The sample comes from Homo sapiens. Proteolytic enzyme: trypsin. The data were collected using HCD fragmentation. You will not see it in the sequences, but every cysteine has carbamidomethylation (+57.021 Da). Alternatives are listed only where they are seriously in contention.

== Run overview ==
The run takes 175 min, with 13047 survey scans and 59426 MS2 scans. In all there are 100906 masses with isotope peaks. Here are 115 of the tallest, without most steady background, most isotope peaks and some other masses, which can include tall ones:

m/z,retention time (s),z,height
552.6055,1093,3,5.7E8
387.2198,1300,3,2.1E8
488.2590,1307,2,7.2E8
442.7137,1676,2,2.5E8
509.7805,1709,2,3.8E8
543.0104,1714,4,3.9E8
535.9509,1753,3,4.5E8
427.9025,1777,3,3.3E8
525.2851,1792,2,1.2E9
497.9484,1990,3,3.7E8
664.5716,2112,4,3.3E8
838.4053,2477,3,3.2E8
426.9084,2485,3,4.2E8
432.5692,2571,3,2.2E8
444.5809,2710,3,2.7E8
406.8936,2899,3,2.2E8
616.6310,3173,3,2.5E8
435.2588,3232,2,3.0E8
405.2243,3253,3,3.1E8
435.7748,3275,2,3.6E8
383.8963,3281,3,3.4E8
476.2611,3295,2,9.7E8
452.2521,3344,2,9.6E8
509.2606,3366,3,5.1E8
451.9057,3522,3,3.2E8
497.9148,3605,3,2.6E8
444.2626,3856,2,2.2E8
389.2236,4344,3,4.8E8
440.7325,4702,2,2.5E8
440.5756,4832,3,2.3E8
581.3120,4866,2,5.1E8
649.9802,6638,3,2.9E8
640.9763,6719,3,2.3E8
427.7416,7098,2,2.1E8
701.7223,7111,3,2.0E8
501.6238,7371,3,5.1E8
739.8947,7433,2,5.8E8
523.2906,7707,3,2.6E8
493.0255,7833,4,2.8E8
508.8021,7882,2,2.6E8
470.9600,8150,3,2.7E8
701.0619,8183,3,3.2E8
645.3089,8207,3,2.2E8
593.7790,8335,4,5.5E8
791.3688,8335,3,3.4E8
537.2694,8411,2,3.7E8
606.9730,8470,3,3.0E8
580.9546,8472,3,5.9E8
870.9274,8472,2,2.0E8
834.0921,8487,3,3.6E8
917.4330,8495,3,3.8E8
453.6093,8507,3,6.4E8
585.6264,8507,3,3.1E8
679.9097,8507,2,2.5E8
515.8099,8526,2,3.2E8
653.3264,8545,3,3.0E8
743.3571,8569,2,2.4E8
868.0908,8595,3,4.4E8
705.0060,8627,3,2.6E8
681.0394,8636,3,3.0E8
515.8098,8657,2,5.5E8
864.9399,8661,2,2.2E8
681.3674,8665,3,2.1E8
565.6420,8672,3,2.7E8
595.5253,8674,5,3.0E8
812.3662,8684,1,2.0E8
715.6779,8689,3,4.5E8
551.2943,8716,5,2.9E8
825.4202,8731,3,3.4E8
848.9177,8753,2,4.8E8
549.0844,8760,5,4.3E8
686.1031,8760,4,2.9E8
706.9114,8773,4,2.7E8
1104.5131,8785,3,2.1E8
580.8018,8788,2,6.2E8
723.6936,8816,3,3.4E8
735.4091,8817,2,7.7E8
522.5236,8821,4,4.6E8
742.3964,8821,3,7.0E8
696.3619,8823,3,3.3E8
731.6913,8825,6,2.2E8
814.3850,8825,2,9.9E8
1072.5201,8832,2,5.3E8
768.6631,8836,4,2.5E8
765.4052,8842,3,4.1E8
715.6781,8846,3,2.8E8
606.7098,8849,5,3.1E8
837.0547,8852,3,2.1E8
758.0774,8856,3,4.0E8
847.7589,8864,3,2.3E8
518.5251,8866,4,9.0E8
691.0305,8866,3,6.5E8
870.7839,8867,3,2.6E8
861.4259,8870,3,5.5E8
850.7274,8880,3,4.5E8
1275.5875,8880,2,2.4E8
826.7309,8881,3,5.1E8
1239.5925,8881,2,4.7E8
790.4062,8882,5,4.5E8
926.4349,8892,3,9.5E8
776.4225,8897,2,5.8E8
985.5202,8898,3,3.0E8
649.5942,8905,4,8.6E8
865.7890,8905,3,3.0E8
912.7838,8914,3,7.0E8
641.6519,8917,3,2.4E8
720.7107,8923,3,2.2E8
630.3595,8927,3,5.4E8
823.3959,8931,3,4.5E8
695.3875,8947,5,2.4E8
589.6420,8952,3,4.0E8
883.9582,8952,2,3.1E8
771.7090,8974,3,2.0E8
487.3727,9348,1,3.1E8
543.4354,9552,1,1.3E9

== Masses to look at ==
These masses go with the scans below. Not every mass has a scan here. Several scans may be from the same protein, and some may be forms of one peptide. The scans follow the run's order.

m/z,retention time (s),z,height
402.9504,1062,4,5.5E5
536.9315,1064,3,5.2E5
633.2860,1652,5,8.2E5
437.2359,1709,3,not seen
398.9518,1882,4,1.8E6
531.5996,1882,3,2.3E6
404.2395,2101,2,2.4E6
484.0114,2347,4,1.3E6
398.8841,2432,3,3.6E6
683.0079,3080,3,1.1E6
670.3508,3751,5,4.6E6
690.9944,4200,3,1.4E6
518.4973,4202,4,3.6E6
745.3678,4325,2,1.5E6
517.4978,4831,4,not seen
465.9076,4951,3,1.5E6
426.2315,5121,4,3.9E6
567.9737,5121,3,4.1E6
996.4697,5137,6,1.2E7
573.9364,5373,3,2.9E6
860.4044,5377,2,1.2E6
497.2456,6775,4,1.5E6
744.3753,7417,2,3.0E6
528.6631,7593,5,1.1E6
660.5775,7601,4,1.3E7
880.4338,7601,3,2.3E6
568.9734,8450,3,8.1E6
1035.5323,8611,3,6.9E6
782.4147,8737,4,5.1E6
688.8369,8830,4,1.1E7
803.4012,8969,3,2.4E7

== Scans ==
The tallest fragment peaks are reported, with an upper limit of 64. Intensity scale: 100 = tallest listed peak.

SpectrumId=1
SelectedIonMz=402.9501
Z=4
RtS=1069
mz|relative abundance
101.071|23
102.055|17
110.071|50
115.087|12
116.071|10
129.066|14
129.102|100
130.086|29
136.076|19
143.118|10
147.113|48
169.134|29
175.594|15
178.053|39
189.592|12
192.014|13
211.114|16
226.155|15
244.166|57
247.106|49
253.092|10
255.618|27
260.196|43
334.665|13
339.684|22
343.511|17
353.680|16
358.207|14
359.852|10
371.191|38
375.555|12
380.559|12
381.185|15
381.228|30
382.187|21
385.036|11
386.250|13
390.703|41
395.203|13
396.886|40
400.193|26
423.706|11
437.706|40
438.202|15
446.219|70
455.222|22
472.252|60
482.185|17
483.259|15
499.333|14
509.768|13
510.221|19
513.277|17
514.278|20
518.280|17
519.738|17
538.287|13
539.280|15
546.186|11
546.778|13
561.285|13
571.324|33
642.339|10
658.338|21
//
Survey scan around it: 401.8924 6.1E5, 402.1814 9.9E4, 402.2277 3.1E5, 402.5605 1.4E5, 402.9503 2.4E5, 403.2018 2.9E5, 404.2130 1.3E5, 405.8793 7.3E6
Marked peaks: 147.113 y1 +K; 244.166 y2 +P; 358.207 y3 +N; 472.252 y4 +N; 571.324 y5 +V; 423.706 y7++ +QM(+15.99); 395.203 b3 +KEH; 255.618 b4++ +D; 353.680 b6++ +PV; 382.187 b7++ +G; 446.219 b8++ +Q; 519.738 b9++ +M(+15.99); 129.102 y1-H2O; 130.086 y1-NH3; 226.155 y2-H2O; 455.222 y4-NH3; 189.592 b3-NH3++; 247.106 b4-NH3++; 437.706 b8-NH3++; 101.071 imm. Q; 102.055 imm. E; 110.071 imm. H
Putative peptide: KEHDPVGQM(+15.99)VNNPK - near certain
Protein: Exportin-2 (CSE1L, P55060)

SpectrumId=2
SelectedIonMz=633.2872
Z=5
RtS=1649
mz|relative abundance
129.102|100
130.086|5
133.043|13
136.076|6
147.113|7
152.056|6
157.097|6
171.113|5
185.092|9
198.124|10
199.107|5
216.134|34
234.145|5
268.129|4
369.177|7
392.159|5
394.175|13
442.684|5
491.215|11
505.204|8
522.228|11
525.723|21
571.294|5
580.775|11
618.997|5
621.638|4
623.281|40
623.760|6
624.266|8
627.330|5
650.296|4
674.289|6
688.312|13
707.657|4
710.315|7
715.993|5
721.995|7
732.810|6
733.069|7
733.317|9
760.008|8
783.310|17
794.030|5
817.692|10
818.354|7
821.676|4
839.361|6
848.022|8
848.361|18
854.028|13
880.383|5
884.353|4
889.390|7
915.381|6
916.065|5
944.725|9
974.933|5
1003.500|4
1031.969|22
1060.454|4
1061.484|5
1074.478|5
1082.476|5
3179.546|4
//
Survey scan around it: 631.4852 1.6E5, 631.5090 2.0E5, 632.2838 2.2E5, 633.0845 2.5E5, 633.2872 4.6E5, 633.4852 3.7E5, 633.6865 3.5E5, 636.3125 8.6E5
Marked peaks: 147.113 y1 +K; 234.145 y2 +S; 394.175 y3 +C; 522.228 y4 +Q; 623.281 y5 +T; 783.310 y6 +C; 392.159 y6++; 884.353 y7 +T; 442.684 y7++; 821.676 y21+++; 854.028 y22+++ +P; 216.134 b2 +SK; 157.097 b3++ +P; 1031.969 b19++; 688.312 b19+++; 721.995 b20+++ +T; 760.008 b21+++ +N; 129.102 y1-H2O; 130.086 y1-NH3; 505.204 y4-NH3; 198.124 b2-H2O; 199.107 b2-NH3; 133.043 imm. C(cam)
Putative peptide: SKPSTTPTSRCGFCNRPGATNTCTQCSK picked at isotope +1 - very likely
Protein: Spermatogenesis-associated protein 2 (SPATA2, Q9UM82)

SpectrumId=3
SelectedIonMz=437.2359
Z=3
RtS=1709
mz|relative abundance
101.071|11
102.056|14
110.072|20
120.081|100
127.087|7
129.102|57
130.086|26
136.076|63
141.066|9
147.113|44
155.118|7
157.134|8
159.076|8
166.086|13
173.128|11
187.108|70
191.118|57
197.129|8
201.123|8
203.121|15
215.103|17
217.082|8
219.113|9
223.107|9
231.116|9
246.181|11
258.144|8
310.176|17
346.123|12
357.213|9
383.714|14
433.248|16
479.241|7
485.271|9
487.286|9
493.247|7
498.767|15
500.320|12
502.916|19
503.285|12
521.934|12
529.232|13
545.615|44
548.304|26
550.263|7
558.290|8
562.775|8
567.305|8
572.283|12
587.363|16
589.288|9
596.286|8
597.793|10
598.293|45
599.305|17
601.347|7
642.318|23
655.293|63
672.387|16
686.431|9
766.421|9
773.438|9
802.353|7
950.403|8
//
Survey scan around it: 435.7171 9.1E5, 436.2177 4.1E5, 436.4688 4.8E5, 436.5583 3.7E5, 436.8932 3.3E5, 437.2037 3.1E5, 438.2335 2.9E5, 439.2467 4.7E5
Marked peaks: 147.113 y1 +K; 500.320 y4 +PKQ; 766.421 y6 +HE; 383.714 y6++; 433.248 y7++ +V; 498.767 y8++ +M; 548.304 y9++ +V; 215.103 b2 +DV; 129.102 y1-H2O; 130.086 y1-NH3; 258.144 y2-NH3; 187.108 a2; 101.071 imm. Q; 102.056 imm. E; 110.072 imm. H
Putative peptide: DVVMVHEPKQK - near certain
Protein: Kinesin-like protein KIF2A (KIF2A, O00139)

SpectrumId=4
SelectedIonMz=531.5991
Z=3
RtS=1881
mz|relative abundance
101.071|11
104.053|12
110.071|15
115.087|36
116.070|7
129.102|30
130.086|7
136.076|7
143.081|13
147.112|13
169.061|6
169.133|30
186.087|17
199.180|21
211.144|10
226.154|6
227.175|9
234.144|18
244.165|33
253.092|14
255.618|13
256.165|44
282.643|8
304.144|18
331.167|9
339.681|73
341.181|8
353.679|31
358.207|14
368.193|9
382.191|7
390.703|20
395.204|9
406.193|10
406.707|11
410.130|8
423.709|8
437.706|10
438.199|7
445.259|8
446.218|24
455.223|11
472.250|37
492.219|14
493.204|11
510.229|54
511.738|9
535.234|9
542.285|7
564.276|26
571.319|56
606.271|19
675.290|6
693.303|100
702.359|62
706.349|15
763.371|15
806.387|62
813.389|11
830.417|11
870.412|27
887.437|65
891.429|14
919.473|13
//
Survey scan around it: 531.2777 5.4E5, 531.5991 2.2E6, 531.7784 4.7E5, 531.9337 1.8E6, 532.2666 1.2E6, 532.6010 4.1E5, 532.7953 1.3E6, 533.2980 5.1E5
Against scan 1, the neutral mass is about 16.00 Da lighter. Shared peaks include that scan's b6++, b7++, b8++, y1, y2, y3, y4 and y5. Shifted by that mass, divided by the ion's charge: scan 1's b9++ to 511.738.
Marked peaks: 147.112 y1 +K; 244.165 y2 +P; 358.207 y3 +N; 472.250 y4 +N; 571.319 y5 +V; 702.359 y6 +M; 830.417 y7 +Q; 887.437 y8 +G; 542.285 y10++ +PV; 395.204 b3 +KEH; 510.229 b4 +D; 255.618 b4++; 304.144 b5++ +P; 706.349 b6 +V; 353.679 b6++; 763.371 b7 +G; 382.191 b7++; 891.429 b8 +Q; 446.218 b8++; 511.738 b9++ +M; 129.102 y1-H2O; 130.086 y1-NH3; 226.154 y2-H2O; 341.181 y3-NH3; 455.223 y4-NH3; 813.389 y7-NH3; 870.412 y8-NH3; 492.219 b4-H2O; 493.204 b4-NH3; 437.706 b8-NH3++; 186.087 internal GQ; 253.092 internal HD; 101.071 imm. Q; 104.053 imm. M; 110.071 imm. H
Putative peptide: KEHDPVGQMVNNPK - near certain
Protein: Exportin-2 (CSE1L, P55060)
Probable co-eluting peptide: AAIISAEGDSK/2 at m/z 531.28, with 143.081 b2; 234.144 y2; 256.165 b3; 406.193 y4; 535.234 y5; 606.271 y6; 693.303 y7; 806.387 y8; 919.473 y9

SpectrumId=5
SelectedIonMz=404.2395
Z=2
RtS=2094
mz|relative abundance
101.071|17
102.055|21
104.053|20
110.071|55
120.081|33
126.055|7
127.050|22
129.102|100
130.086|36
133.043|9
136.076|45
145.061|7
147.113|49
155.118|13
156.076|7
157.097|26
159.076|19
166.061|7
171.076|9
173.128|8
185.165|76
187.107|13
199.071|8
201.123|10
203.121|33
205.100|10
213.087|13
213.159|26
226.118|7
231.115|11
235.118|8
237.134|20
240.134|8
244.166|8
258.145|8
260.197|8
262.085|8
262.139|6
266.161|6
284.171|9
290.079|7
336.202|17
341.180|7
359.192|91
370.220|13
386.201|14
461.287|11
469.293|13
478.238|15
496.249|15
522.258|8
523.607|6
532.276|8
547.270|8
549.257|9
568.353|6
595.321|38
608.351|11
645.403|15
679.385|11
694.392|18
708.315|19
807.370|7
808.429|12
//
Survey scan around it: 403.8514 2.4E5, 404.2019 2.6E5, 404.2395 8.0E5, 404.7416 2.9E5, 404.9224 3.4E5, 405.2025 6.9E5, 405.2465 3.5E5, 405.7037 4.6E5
Marked peaks: 147.113 y1 +K; 262.139 y2 +D; 359.192 y3 +P; 496.249 y4 +H; 595.321 y5 +V; 694.392 y6 +V; 213.159 b2 +LV; 129.102 y1-H2O; 130.086 y1-NH3; 341.180 y3-H2O; 478.238 y4-H2O; 185.165 a2; 336.202 internal VVH; 110.071 imm. H
Putative peptide: LVVHPDK - near certain
Protein: Auxilin (DNAJC6, O75061)

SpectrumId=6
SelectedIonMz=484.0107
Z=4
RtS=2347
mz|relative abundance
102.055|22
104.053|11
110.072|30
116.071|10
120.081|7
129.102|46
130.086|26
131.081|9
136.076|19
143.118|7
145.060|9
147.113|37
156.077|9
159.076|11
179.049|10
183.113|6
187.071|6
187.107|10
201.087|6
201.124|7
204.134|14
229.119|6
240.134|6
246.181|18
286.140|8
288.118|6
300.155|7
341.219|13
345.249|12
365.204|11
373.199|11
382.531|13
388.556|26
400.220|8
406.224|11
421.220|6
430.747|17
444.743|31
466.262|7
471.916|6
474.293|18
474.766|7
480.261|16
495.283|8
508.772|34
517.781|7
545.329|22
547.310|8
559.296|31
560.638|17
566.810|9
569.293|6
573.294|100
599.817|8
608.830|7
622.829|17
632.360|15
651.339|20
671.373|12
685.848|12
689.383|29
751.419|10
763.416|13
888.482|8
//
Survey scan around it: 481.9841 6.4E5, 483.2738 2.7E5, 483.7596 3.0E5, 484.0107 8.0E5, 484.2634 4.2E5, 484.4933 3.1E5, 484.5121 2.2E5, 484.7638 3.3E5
Marked peaks: 147.113 y1 +K; 246.181 y2 +V; 345.249 y3 +V; 474.293 y4 +E; 545.329 y5 +A; 632.360 y6 +S; 689.383 y7 +G; 559.296 y16+++; 145.060 b2 +SG; 751.419 b7; 888.482 b8 +H; 444.743 b8++; 480.261 b9++ +A; 508.772 b10++ +G; 573.294 b11++ +E; 382.531 b11+++; 622.829 b12++ +V; 651.339 b13++ +G; 129.102 y1-H2O; 130.086 y1-NH3; 671.373 y7-H2O; 240.134 b3-H2O; 685.848 b14-H2O++; 131.081 internal SA-CO; 159.076 internal SA; 183.113 internal TV-H2O; 187.071 internal GE; 201.087 internal AE; 201.124 internal TV; 229.119 internal EV; 286.140 internal GEV; 288.118 internal SAE; 300.155 internal AEV; 102.055 imm. E; 110.072 imm. H
Putative peptide: SGIHRTVHAGEVGSAEVVK - near certain
Protein: Adenosine deaminase (ADA, P00813)

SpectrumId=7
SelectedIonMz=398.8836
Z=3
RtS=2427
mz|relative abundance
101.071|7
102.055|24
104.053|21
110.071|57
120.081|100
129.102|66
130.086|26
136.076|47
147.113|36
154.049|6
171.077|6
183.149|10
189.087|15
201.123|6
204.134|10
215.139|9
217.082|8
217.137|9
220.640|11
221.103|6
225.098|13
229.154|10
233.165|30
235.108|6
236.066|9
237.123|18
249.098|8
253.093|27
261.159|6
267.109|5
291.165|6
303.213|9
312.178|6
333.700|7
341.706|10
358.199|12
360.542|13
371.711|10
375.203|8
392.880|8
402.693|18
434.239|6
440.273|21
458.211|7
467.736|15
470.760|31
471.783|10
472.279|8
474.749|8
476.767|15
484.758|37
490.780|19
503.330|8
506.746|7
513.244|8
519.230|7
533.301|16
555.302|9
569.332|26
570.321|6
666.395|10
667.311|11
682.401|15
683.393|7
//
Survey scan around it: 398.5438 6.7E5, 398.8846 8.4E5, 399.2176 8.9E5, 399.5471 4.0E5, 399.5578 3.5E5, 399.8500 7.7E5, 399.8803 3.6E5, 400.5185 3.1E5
Marked peaks: 147.113 y1 +K; 303.213 y2 +R; 440.273 y3 +H; 220.640 y3++; 682.401 y5 +LE; 341.706 y5++; 471.783 y7++ +FI; 360.542 y8+++ +H; 253.093 b2 +DH; 513.244 b4 +FI; 129.102 y1-H2O; 130.086 y1-NH3; 225.098 a2; 392.880 prec-H2O+++; 102.055 imm. E; 110.071 imm. H; 120.081 imm. F
Putative peptide: DHFILEHRK - very likely
Protein: FSD1-like protein (FSD1L, Q9BXM9)

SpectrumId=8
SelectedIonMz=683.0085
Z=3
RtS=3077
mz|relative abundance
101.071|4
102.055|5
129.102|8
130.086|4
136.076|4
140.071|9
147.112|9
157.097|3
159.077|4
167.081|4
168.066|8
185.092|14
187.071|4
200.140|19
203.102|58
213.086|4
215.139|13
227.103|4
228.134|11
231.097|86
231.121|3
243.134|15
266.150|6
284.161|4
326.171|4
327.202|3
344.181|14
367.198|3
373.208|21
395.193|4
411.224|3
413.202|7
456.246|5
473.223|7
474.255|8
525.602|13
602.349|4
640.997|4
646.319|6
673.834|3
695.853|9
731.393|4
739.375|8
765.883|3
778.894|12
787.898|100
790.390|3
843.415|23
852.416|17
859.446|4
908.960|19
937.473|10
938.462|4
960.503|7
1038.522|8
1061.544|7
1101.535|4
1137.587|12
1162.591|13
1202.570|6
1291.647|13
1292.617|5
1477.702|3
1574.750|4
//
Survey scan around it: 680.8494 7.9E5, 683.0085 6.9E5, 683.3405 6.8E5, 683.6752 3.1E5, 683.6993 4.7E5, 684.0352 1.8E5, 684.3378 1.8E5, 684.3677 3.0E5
Marked peaks: 147.112 y1 +K; 373.208 y3 +PE; 474.255 y4 +T; 602.349 y5 +K; 731.393 y6 +E; 859.446 y7 +Q; 960.503 y8 +T; 1061.544 y9 +T; 1162.591 y10 +T; 1291.647 y11 +E; 646.319 y11++; 695.853 y12++ +V; 739.375 y13++ +S; 787.898 y14++ +P; 852.416 y15++ +E; 908.960 y16++ +I; 231.097 b2 +TE; 344.181 b3 +I; 473.223 b4 +E; 129.102 y1-H2O; 130.086 y1-NH3; 456.246 y4-H2O; 778.894 y14-H2O++; 843.415 y15-H2O++; 213.086 b2-H2O; 326.171 b3-H2O; 203.102 a2; 157.097 internal PS-CO; 167.081 internal PS-H2O; 185.092 internal PS; 215.139 internal EI-CO; 227.103 internal EP; 243.134 internal EI; 266.150 internal PSV-H2O; 284.161 internal PSV; 327.202 internal KTP; 413.202 internal EPSV; 101.071 imm. Q; 102.055 imm. E
Putative peptide: TEIEPSVETTTQEKTPEK - near certain
Protein: Reticulon-1 (RTN1, Q16799)

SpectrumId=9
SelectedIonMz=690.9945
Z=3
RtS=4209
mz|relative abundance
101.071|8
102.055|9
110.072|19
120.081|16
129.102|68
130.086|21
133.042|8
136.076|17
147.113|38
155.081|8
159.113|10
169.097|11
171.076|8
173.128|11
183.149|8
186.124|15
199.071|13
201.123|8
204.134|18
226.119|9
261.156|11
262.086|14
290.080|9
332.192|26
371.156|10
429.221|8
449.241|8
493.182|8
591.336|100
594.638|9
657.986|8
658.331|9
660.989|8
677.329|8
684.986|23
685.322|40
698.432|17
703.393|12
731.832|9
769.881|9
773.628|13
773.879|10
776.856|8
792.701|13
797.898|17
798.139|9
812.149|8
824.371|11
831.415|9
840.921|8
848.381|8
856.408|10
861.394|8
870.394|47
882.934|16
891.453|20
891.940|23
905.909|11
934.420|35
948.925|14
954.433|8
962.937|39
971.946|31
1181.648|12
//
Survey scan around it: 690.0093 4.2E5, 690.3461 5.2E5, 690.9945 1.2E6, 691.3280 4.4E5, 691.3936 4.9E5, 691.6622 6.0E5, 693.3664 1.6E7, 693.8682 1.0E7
Marked peaks: 147.113 y1 +K; 204.134 y2 +G; 261.156 y3 +G; 332.192 y4 +A; 703.393 y13++; 840.921 y15++ +CD; 891.453 y16++ +T; 594.638 y16+++; 290.080 b2 +CE; 493.182 b7++; 870.394 b14++; 905.909 b15++ +A; 934.420 b16++ +G; 962.937 b17++ +G; 129.102 y1-H2O; 130.086 y1-NH3; 186.124 y2-H2O; 882.934 y16-NH3++; 861.394 b14-H2O++; 954.433 b17-NH3++; 133.042 a1; 262.086 a2; 684.986 prec-H2O+++; 685.322 prec-NH3+++; 173.128 internal IS-CO; 201.123 internal IS; 102.055 imm. E; 136.076 imm. Y
Putative peptide: CETCDRYISGRVLEAGGK - very likely
Protein: Actin-binding LIM protein 3 (ABLIM3, O94929)

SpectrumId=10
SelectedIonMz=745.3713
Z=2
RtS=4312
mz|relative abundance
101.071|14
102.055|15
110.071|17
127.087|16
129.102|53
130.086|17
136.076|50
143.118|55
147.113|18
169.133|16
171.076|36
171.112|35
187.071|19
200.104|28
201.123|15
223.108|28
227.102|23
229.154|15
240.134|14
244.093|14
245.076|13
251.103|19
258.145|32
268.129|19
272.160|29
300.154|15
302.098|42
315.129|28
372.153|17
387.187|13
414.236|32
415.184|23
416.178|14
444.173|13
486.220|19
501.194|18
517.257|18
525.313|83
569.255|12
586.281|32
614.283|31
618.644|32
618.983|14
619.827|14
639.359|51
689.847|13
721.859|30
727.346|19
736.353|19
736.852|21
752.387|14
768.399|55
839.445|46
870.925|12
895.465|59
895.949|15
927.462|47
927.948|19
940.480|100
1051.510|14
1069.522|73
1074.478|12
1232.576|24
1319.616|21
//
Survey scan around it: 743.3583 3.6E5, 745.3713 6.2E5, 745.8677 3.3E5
Marked peaks: 272.160 y3 +PVG; 525.313 y5 +PR; 639.359 y6 +N; 768.399 y7 +E; 839.445 y8 +A; 940.480 y9 +T; 1069.522 y10 +E; 1232.576 y11 +Y; 1319.616 y12 +S; 171.112 b2 +GL; 258.145 b3 +S; 1051.510 y10-H2O; 240.134 b3-H2O; 143.118 a2; 736.353 prec-H2O++; 736.852 prec-NH3++; 201.123 internal LS; 223.108 internal SY-CO; 244.093 internal EN; 251.103 internal SY; 315.129 internal AEN; 416.178 internal TAEN; 102.055 imm. E; 136.076 imm. Y
Putative peptide: GLSYETAENPRPVG - very likely
Protein: Reticulon-1 (RTN1, Q16799)

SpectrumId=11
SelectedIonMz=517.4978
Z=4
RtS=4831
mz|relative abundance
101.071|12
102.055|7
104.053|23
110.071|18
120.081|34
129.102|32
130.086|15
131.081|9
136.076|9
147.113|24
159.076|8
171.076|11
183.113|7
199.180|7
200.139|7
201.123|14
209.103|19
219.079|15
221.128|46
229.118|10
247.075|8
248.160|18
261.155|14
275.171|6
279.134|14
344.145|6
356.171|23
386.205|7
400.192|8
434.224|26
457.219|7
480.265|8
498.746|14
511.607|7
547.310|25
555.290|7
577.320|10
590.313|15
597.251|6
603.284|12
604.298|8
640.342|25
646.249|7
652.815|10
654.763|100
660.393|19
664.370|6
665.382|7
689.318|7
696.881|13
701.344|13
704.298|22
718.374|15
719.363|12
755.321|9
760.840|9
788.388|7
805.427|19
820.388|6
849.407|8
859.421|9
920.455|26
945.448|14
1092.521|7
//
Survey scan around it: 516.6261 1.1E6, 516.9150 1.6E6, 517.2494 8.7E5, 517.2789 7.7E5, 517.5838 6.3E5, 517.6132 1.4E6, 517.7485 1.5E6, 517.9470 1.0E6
Marked peaks: 147.113 y1 +K; 248.160 y2 +T; 434.224 y4 +GE; 547.310 y5 +I; 660.393 y6 +L; 400.192 b3 +QRN(+0.98); 457.219 b4 +G; 597.251 b9++; 654.763 b10++ +D; 704.298 b11++ +V; 760.840 b12++ +L; 129.102 y1-H2O; 130.086 y1-NH3; 209.103 y4-NH3++; 646.249 b10-NH3++; 101.071 a1; 102.055 imm. E; 136.076 imm. Y
Putative peptide: QRN(+0.98)GCRPYCDVLIGETK - very likely; else Q(+0.98)RNGCRPYCDVLIGETK - long shot
Too few site-determining ions to place the modification firmly.
Protein: Auxilin (DNAJC6, O75061)

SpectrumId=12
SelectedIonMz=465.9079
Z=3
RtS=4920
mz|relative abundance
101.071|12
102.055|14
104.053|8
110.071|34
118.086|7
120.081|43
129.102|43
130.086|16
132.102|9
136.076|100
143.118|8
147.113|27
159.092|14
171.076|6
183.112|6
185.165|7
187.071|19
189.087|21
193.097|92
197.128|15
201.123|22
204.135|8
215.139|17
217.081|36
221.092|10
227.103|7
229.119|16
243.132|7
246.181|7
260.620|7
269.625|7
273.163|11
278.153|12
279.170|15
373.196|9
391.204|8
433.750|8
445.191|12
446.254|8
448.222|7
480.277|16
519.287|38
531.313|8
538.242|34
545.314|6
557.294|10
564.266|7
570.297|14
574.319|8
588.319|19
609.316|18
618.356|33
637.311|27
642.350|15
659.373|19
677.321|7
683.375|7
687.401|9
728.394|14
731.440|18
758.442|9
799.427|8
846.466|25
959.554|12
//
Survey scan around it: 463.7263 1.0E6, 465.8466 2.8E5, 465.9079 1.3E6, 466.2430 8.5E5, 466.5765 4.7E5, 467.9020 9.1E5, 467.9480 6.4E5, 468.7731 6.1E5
Marked peaks: 147.113 y1 +K; 519.287 y4 +SER; 618.356 y5 +V; 731.440 y6 +I; 846.466 y7 +D; 959.554 y8 +L; 480.277 y8++; 588.319 y10++ +SE; 221.092 b2 +GY; 129.102 y1-H2O; 130.086 y1-NH3; 193.097 a2; 445.191 internal SELD; 102.055 imm. E; 136.076 imm. Y
Putative peptide: GYSELDIVSERK - near certain
Protein: Spermatogenesis-associated protein 2 (SPATA2, Q9UM82)

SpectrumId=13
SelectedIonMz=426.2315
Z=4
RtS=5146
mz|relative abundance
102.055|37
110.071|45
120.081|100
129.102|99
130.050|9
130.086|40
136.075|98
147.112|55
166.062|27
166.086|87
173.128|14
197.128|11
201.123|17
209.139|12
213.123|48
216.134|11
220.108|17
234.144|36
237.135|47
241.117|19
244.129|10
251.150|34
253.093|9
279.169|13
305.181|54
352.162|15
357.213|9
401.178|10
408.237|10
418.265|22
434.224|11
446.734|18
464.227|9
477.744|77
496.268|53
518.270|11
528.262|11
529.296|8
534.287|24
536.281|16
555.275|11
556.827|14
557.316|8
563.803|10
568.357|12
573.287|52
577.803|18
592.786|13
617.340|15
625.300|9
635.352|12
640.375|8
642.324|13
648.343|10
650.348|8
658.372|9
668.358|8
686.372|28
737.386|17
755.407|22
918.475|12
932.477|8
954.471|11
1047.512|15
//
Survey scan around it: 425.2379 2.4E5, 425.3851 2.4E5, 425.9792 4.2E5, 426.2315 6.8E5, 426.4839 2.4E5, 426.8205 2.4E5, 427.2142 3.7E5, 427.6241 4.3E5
Marked peaks: 147.112 y1 +K; 434.224 y7++; 954.471 y8 +S; 477.744 y8++; 534.287 y9++ +I; 251.150 b2 +IH; 536.281 b5 +PTS; 635.352 b6 +V; 129.102 y1-H2O; 130.086 y1-NH3; 518.270 b5-H2O; 617.340 b6-H2O; 357.213 internal VISG; 464.227 internal SGYR; 110.071 imm. H; 136.075 imm. Y
Putative peptide: IHPTSVISGYRLACK - very likely; else VHDLALRADYEIASK picked at isotope +1 - long shot
Different peptides fit this precursor.
Protein: T-complex protein 1 subunit alpha (TCP1, P17987)

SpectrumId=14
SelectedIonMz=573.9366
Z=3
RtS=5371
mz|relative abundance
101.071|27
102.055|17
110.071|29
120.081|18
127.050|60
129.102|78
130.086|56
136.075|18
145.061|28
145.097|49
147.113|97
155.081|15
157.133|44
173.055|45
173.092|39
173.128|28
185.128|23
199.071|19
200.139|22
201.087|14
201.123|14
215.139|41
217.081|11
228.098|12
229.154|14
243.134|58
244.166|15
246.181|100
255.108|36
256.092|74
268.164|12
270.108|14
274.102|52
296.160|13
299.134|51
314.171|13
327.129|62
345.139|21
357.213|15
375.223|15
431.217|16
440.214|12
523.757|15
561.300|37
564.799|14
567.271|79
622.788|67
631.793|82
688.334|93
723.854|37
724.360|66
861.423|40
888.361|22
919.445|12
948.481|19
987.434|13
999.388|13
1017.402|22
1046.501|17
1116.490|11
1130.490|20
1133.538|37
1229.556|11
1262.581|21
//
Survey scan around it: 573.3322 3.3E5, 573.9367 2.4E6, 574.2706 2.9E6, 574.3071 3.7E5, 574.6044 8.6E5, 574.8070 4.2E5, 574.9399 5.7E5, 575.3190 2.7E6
Marked peaks: 147.113 y1 +K; 246.181 y2 +V; 375.223 y3 +E; 561.300 y4 +W; 724.360 y5 +Y; 861.423 y6 +H; 431.217 y6++; 1046.501 y8 +GQ; 523.757 y8++; 1133.538 y9 +S; 567.271 y9++; 1262.581 y10 +E; 631.793 y10++; 688.334 y11++ +I; 723.854 y12++ +A; 173.055 b2 +GD; 274.102 b3 +T; 345.139 b4 +A; 129.102 y1-H2O; 130.086 y1-NH3; 229.154 y2-NH3; 357.213 y3-H2O; 622.788 y10-H2O++; 256.092 b3-H2O; 327.129 b4-H2O; 440.214 b5-H2O; 145.061 a2; 145.097 internal TA-CO; 155.081 internal TA-H2O; 157.133 internal AI-CO; 173.092 internal TA; 185.128 internal AI; 199.071 internal DT-H2O; 215.139 internal IE-CO; 217.081 internal DT; 243.134 internal IE; 296.160 internal AIE-H2O; 314.171 internal AIE; 101.071 imm. Q; 102.055 imm. E; 110.071 imm. H; 136.075 imm. Y
Putative peptide: GDTAIESGQHYWEVK - near certain
Protein: FSD1-like protein (FSD1L, Q9BXM9)

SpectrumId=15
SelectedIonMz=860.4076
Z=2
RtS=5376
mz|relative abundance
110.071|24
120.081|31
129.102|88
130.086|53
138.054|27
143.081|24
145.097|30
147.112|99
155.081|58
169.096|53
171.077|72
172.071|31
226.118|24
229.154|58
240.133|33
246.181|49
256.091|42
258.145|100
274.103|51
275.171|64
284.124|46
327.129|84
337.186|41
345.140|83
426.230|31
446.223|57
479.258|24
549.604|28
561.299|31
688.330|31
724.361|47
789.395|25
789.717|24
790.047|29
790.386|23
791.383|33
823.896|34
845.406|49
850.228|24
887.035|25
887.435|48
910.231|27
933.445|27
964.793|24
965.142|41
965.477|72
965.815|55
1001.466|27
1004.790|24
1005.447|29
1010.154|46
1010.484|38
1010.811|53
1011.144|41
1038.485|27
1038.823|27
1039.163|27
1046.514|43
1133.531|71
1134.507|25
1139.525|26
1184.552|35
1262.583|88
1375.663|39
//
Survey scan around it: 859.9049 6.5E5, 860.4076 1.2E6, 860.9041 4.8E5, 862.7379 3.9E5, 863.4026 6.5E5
The same neutral mass as scan 14, at another charge and at about the same time. Shared peaks include scan 14's y1, y2, y4, y5, y8, y9, y10 and y11++.
Marked peaks: 147.112 y1 +K; 246.181 y2 +V; 561.299 y4 +WE; 724.361 y5 +Y; 1046.514 y8 +GQH; 1133.531 y9 +S; 1262.583 y10 +E; 1375.663 y11 +I; 688.330 y11++; 274.103 b3 +GDT; 345.140 b4 +A; 129.102 y1-H2O; 130.086 y1-NH3; 229.154 y2-NH3; 256.091 b3-H2O; 327.129 b4-H2O; 110.071 imm. H
Putative peptide: GDTAIESGQHYWEVK - very likely
Protein: FSD1-like protein (FSD1L, Q9BXM9)

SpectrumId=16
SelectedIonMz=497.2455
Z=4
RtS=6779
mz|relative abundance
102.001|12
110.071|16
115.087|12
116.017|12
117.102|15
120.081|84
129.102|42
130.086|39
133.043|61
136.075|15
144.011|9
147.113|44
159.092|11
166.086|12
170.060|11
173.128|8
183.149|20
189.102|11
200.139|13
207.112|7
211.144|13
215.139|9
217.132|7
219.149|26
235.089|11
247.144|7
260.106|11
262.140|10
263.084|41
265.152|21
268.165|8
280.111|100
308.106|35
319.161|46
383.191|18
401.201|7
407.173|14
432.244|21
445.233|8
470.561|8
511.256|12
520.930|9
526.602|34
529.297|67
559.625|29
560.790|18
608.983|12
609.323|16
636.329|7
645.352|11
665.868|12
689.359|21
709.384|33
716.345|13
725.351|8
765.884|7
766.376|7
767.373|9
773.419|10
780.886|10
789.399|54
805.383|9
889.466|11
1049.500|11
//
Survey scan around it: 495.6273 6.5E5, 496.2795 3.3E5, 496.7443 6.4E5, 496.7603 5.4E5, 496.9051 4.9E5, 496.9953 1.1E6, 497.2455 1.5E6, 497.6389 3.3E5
Marked peaks: 147.113 y1 +K; 262.140 y2 +D; 319.161 y3 +G; 432.244 y4 +I; 529.297 y5 +P; 265.152 y5++; 773.419 y7 +PF; 609.323 y10++ +CRK; 665.868 y11++ +L; 709.384 y12++ +S; 789.399 y13++ +C; 526.602 y13+++; 559.625 y14+++ +V; 308.106 b2 +CF; 407.173 b3 +V; 129.102 y1-H2O; 130.086 y1-NH3; 780.886 y13-NH3++; 133.043 a1; 280.111 a2; 183.149 internal PI-CO; 211.144 internal PI; 219.149 internal FV-CO; 247.144 internal FV; 260.106 internal VC; 268.165 internal PIG; 383.191 internal PIGD; 445.233 internal CRK; 120.081 imm. F
Putative peptide: CFVCSLCRKPFPIGDK picked at isotope +2 - near certain
Protein: Actin-binding LIM protein 3 (ABLIM3, O94929)

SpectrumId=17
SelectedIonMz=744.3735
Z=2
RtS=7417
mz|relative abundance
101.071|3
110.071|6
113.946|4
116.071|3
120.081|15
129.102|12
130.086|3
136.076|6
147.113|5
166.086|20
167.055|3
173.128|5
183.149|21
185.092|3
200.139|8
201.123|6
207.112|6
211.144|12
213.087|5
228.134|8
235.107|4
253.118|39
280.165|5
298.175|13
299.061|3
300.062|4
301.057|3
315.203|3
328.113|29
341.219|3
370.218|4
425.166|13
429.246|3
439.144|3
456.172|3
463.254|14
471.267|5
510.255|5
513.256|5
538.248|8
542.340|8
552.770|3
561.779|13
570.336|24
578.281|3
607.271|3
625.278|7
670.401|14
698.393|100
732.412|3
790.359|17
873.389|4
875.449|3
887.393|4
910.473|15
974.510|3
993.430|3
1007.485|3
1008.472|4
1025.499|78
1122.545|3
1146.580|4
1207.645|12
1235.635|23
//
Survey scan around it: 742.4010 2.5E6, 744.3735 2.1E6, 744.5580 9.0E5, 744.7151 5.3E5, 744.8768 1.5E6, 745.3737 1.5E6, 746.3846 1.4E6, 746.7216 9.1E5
Marked peaks: 166.086 y1 +F; 253.118 y2 +S; 463.254 y4 +PI; 578.281 y5 +D; 790.359 y7 +PD; 370.218 b3 +RNV; 471.267 b4 +T; 570.336 b5 +V; 698.393 b6 +Q; 910.473 b8 +PD; 1025.499 b9 +D; 513.256 b9++; 1122.545 b10 +P; 561.779 b10++; 1235.635 b11 +I; 235.107 y2-H2O; 1007.485 b9-H2O; 1008.472 b9-NH3; 552.770 b10-H2O++; 542.340 a5; 670.401 a6; 1207.645 a11; 173.128 internal VT-CO; 183.149 internal PI-CO; 185.092 internal PD-CO; 200.139 internal VQ-CO; 201.123 internal VT; 211.144 internal PI; 213.087 internal PD; 228.134 internal VQ; 280.165 internal PIS-H2O; 298.175 internal PIS; 328.113 internal PDD; 425.166 internal PDDP; 456.172 internal QPDD; 538.248 internal PDDPI; 625.278 internal PDDPIS; 101.071 imm. Q; 120.081 imm. F
Putative peptide: RNVTVQPDDPISF - near certain
Protein: Coatomer subunit beta (COPB1, P53618)

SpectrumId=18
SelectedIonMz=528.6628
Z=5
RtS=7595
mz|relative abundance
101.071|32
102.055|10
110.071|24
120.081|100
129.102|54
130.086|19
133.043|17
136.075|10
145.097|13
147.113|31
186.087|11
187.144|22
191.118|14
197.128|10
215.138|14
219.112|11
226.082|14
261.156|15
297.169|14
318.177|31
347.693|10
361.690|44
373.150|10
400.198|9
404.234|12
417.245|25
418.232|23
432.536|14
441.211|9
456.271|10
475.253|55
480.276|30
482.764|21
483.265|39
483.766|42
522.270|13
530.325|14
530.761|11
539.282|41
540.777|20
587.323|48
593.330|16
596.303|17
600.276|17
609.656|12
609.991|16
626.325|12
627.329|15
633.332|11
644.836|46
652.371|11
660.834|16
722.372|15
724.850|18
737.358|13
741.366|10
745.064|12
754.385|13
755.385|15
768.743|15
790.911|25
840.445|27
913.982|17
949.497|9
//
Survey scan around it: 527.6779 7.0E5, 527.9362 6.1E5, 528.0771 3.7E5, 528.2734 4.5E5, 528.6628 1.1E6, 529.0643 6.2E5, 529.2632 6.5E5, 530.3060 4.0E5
Marked peaks: 147.113 y1 +K; 261.156 y2 +N; 318.177 y3 +G; 417.245 y4 +V; 530.325 y5 +L; 480.276 y8++ +CRI; 587.323 y10++ +DV; 644.836 y11++ +D; 724.850 y12++ +C; 456.271 b3 +RWL; 593.330 b4 +H; 297.169 b4++; 722.372 b5 +E; 361.690 b5++; 418.232 b6++ +I; 949.497 b7 +N; 475.253 b7++; 539.282 b8++ +Q; 596.303 b9++ +N; 129.102 y1-H2O; 130.086 y1-NH3; 101.071 imm. Q; 102.055 imm. E; 110.071 imm. H; 133.043 imm. C(cam)
Putative peptide: RWLHEINQNCDDVCRILVGNK - near certain
Protein: Ras-related protein Rab-35 (RAB35, Q15286)

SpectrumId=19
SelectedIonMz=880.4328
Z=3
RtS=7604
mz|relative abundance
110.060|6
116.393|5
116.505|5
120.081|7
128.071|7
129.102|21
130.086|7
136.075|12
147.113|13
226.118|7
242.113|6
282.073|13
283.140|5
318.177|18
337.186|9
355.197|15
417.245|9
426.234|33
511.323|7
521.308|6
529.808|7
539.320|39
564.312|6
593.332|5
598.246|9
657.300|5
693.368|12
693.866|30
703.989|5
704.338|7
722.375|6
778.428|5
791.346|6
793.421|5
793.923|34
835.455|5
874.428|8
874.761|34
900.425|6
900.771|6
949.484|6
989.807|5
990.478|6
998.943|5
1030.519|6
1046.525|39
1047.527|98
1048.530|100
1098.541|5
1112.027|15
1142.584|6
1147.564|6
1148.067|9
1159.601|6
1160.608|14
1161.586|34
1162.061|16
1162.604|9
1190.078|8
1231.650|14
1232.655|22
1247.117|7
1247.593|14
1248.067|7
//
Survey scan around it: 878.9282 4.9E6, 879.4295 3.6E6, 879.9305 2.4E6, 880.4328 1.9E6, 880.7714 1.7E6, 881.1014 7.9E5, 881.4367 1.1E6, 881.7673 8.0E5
The same neutral mass as scan 18, in a different charge state and at about the same time. The peaks in common include that scan's b4, b5, b7, y1, y3 and y4.
Marked peaks: 147.113 y1 +K; 318.177 y3 +GN; 417.245 y4 +V; 529.808 y9++; 593.332 b4; 722.375 b5 +E; 835.455 b6 +I; 949.484 b7 +N; 791.346 b12++; 998.943 b15++ +VCR; 1112.027 b17++ +IL; 1190.078 b19++ +VG; 129.102 y1-H2O; 130.086 y1-NH3; 874.428 prec-H2O+++; 874.761 prec-NH3+++
Putative peptide: RWLHEINQNCDDVCRILVGNK - near certain
Protein: Ras-related protein Rab-35 (RAB35, Q15286)

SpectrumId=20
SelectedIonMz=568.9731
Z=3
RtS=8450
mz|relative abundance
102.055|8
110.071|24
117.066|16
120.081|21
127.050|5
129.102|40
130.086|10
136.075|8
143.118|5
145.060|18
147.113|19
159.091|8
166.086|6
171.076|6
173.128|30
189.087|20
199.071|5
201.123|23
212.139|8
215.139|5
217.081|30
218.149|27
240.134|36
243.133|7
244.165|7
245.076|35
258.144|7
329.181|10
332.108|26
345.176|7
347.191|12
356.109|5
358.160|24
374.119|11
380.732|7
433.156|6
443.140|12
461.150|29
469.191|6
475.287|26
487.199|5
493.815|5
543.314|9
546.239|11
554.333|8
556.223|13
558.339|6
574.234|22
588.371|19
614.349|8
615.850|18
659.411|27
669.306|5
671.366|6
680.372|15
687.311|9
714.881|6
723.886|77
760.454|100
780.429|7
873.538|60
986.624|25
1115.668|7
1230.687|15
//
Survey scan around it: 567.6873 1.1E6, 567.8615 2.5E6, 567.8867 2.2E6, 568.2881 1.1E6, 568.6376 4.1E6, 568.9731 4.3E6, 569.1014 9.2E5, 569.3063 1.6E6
Marked peaks: 147.113 y1 +K; 218.149 y2 +A; 347.191 y3 +E; 475.287 y4 +K; 588.371 y5 +I; 659.411 y6 +A; 760.454 y7 +T; 380.732 y7++; 873.538 y8 +I; 986.624 y9 +L; 493.815 y9++; 1115.668 y10 +E; 558.339 y10++; 1230.687 y11 +D; 615.850 y11++; 680.372 y12++ +E; 723.886 y13++ +S; 780.429 y14++ +I; 145.060 b2 +GS; 258.144 b3 +I; 345.176 b4 +S; 129.102 y1-H2O; 130.086 y1-NH3; 201.123 y2-NH3; 329.181 y3-H2O; 671.366 y12-H2O++; 714.881 y13-H2O++; 127.050 b2-H2O; 240.134 b3-H2O; 117.066 a2; 189.087 internal SE-CO; 199.071 internal SE-H2O; 215.139 internal IT; 217.081 internal SE; 243.133 internal EL; 245.076 internal ED; 332.108 internal SED; 356.109 internal EDE-H2O; 358.160 internal DEL; 374.119 internal EDE; 461.150 internal SEDE; 487.199 internal EDEL; 102.055 imm. E
Putative peptide: GSISEDELITAIKEAK picked at isotope +1 - near certain
Protein: Reticulon-1 (RTN1, Q16799)

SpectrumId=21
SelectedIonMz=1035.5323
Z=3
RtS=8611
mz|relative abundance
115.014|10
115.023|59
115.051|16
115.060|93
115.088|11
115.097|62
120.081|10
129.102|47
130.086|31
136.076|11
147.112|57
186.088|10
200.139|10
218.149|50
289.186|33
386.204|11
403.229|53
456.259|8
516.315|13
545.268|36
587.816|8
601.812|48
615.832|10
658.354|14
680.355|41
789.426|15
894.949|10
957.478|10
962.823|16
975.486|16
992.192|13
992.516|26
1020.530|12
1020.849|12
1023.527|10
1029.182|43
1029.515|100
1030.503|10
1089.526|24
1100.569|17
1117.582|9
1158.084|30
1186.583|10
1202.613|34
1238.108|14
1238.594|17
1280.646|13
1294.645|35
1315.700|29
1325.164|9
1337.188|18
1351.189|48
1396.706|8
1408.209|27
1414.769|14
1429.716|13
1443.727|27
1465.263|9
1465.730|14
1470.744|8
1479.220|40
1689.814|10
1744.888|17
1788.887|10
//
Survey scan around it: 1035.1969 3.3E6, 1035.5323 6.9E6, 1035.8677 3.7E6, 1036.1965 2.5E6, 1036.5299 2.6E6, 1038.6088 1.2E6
Marked peaks: 147.112 y1 +K; 218.149 y2 +A; 289.186 y3 +A; 403.229 y4 +N; 516.315 y5 +I; 789.426 y7 +CL; 1117.582 y10 +GRD; 615.832 y11++ +L; 680.355 y12++ +E; 1689.814 y15 +NTD; 1788.887 y16 +V; 894.949 y16++; 1186.583 y21++; 456.259 b4; 975.486 b8; 1089.526 b9 +N; 545.268 b9++; 1202.613 b10 +L; 601.812 b10++; 1315.700 b11 +I; 658.354 b11++; 1414.769 b12 +V; 1744.888 b15 +NTD; 1100.569 b19++; 1158.084 b20++ +D; 1238.108 b21++ +C; 1294.645 b22++ +L; 1351.189 b23++ +I; 1408.209 b24++ +N; 1443.727 b25++ +A; 129.102 y1-H2O; 130.086 y1-NH3; 200.139 y2-H2O; 386.204 y4-NH3; 957.478 b8-H2O; 1470.744 b26-NH3++; 1029.182 prec-H2O+++; 1029.515 prec-NH3+++; 186.088 internal NA; 136.076 imm. Y
Putative peptide: EAVRYINENLIVNTDELGRDCLINAAK picked at isotope +1 - near certain
Protein: T-complex protein 1 subunit alpha (TCP1, P17987)

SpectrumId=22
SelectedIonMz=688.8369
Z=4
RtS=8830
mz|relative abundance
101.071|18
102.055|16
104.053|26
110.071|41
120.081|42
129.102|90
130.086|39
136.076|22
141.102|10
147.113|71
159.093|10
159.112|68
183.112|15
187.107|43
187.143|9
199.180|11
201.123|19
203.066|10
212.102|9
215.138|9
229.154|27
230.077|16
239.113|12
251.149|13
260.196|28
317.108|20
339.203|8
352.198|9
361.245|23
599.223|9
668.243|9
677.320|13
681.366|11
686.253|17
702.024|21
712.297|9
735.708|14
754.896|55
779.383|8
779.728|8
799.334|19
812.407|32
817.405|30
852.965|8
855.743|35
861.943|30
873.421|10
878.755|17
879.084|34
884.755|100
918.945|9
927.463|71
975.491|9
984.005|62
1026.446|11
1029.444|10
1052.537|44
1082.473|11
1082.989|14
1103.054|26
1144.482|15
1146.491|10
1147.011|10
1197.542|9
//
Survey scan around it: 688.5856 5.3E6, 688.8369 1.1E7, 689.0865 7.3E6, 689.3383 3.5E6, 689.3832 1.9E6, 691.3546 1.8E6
Marked peaks: 147.113 y1 +K; 260.196 y2 +L; 361.245 y3 +T; 681.366 y11++; 754.896 y12++ +F; 812.407 y13++ +D; 861.943 y14++ +V; 927.463 y15++ +M; 984.005 y16++ +L; 1052.537 y17++ +H; 702.024 y17+++; 1103.054 y18++ +T; 735.708 y18+++; 779.383 y19+++ +M; 817.405 y20+++ +N; 855.743 y21+++ +D; 884.755 y22+++ +S; 187.107 b2 +VS; 1029.444 b9; 129.102 y1-H2O; 130.086 y1-NH3; 918.945 y15-NH3++; 975.491 y16-NH3++; 159.112 a2; 187.143 internal TL-CO; 203.066 internal SD; 215.138 internal TL; 230.077 internal DN; 239.113 internal TH; 251.149 internal HL; 317.108 internal SDN; 352.198 internal THL; 101.071 imm. Q; 102.055 imm. E; 104.053 imm. M; 110.071 imm. H; 120.081 imm. F
Putative peptide: VSDNMTHLMVDFSQERQMLQTLK picked at isotope +1 - near certain
Protein: FSD1-like protein (FSD1L, Q9BXM9)

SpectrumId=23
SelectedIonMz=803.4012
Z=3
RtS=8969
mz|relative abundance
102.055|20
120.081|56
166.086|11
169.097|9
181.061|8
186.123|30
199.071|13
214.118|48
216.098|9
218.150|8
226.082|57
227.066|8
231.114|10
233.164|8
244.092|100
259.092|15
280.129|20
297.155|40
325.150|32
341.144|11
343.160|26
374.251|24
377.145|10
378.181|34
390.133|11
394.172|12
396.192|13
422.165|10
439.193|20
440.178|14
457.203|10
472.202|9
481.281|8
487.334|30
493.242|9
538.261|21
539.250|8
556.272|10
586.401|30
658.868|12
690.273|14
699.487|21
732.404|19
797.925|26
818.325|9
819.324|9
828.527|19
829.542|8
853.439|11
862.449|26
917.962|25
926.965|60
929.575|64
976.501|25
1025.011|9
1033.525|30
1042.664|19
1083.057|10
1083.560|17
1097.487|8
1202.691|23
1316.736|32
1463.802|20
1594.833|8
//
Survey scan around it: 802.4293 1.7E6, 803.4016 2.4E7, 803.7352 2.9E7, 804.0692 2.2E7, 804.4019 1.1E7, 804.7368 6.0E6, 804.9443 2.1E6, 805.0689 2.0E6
Marked peaks: 218.150 y2 +AK; 374.251 y3 +R; 487.334 y4 +L; 586.401 y5 +V; 699.487 y6 +L; 828.527 y7 +E; 929.575 y8 +T; 1042.664 y9 +I; 1202.691 y10 +C; 1316.736 y11 +N; 658.868 y11++; 1463.802 y12 +F; 732.404 y12++; 1594.833 y13 +M; 797.925 y13++; 862.449 y14++ +E; 926.965 y15++ +E; 976.501 y16++ +V; 1033.525 y17++ +N; 1083.057 y18++ +V; 244.092 b2 +EN; 343.160 b3 +V; 457.203 b4 +N; 556.272 b5 +V; 853.439 y14-H2O++; 917.962 y15-H2O++; 1025.011 y17-NH3++; 226.082 b2-H2O; 227.066 b2-NH3; 325.150 b3-H2O; 439.193 b4-H2O; 440.178 b4-NH3; 538.261 b5-H2O; 539.250 b5-NH3; 102.055 a1; 216.098 a2; 186.123 internal NV-CO; 214.118 internal NV; 259.092 internal EE; 390.133 internal EEM; 472.202 internal NVEE; 120.081 imm. F; 1083.560 y18++ M+1
Putative peptide: ENVNVEEMFNCITELVLRAK - near certain
Protein: Ras-related protein Rab-35 (RAB35, Q15286)

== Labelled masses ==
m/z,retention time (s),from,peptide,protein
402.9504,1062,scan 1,KEHDPVGQM(+15.99)VNNPK,CSE1L
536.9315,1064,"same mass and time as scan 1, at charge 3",KEHDPVGQM(+15.99)VNNPK,CSE1L
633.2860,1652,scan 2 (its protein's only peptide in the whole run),SKPSTTPTSRCGFCNRPGATNTCTQCSK picked at isotope +1,SPATA2 (rests on one peptide)
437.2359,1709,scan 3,DVVMVHEPKQK,KIF2A
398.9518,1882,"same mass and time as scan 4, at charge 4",KEHDPVGQMVNNPK,CSE1L
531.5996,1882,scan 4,KEHDPVGQMVNNPK,CSE1L
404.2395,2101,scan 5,LVVHPDK,DNAJC6
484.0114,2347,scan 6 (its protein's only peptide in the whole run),SGIHRTVHAGEVGSAEVVK,ADA (rests on one peptide)
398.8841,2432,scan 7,DHFILEHRK,FSD1L
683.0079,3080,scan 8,TEIEPSVETTTQEKTPEK,RTN1
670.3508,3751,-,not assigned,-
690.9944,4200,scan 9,CETCDRYISGRVLEAGGK,ABLIM3
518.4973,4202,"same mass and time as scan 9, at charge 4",CETCDRYISGRVLEAGGK,ABLIM3
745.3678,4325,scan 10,GLSYETAENPRPVG,RTN1
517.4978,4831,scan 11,QRN(+0.98)GCRPYCDVLIGETK (site uncertain),DNAJC6
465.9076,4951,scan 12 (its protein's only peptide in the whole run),GYSELDIVSERK,SPATA2 (rests on one peptide)
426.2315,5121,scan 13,IHPTSVISGYRLACK,TCP1
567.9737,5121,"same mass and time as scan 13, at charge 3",IHPTSVISGYRLACK,TCP1
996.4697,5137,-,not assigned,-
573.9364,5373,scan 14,GDTAIESGQHYWEVK,FSD1L
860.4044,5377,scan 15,GDTAIESGQHYWEVK,FSD1L
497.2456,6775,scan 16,CFVCSLCRKPFPIGDK picked at isotope +2,ABLIM3
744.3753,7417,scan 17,RNVTVQPDDPISF,COPB1
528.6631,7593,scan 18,RWLHEINQNCDDVCRILVGNK,RAB35
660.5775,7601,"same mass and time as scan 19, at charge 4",RWLHEINQNCDDVCRILVGNK,RAB35
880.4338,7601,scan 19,RWLHEINQNCDDVCRILVGNK,RAB35
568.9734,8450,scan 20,GSISEDELITAIKEAK picked at isotope +1,RTN1
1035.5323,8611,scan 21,EAVRYINENLIVNTDELGRDCLINAAK picked at isotope +1,TCP1
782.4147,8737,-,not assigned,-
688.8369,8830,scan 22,VSDNMTHLMVDFSQERQMLQTLK picked at isotope +1,FSD1L
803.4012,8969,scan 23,ENVNVEEMFNCITELVLRAK,RAB35

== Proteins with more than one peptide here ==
- Scans 2 and 12: 2 peptides of Spermatogenesis-associated protein 2 (SPATA2, Q9UM82). These scans cover residues 187-198 and 450-477 of its 520 residues.
- Scans 5 and 11: 2 peptides of Auxilin (DNAJC6, O75061). These scans cover residues 247-263 and 874-880 of its 913 residues.
- Scans 7, 14, 15 and 22: 3 peptides of FSD1-like protein (FSD1L, Q9BXM9). These scans cover residues 170-192, 228-236 and 376-390 of its 530 residues.
- Scans 8, 10 and 20: 3 peptides of Reticulon-1 (RTN1, Q16799). These scans cover residues 286-303 and 349-378 of its 776 residues.
- Scans 9 and 16: 2 peptides of Actin-binding LIM protein 3 (ABLIM3, O94929). These scans cover residues 105-120 and 210-227 of its 683 residues.
- Scans 13 and 21: 2 peptides of T-complex protein 1 subunit alpha (TCP1, P17987). These scans cover residues 112-153 of its 556 residues.
- Scans 18, 19 and 23: 2 peptides of Ras-related protein Rab-35 (RAB35, Q15286). These scans cover residues 101-121 and 153-172 of its 201 residues.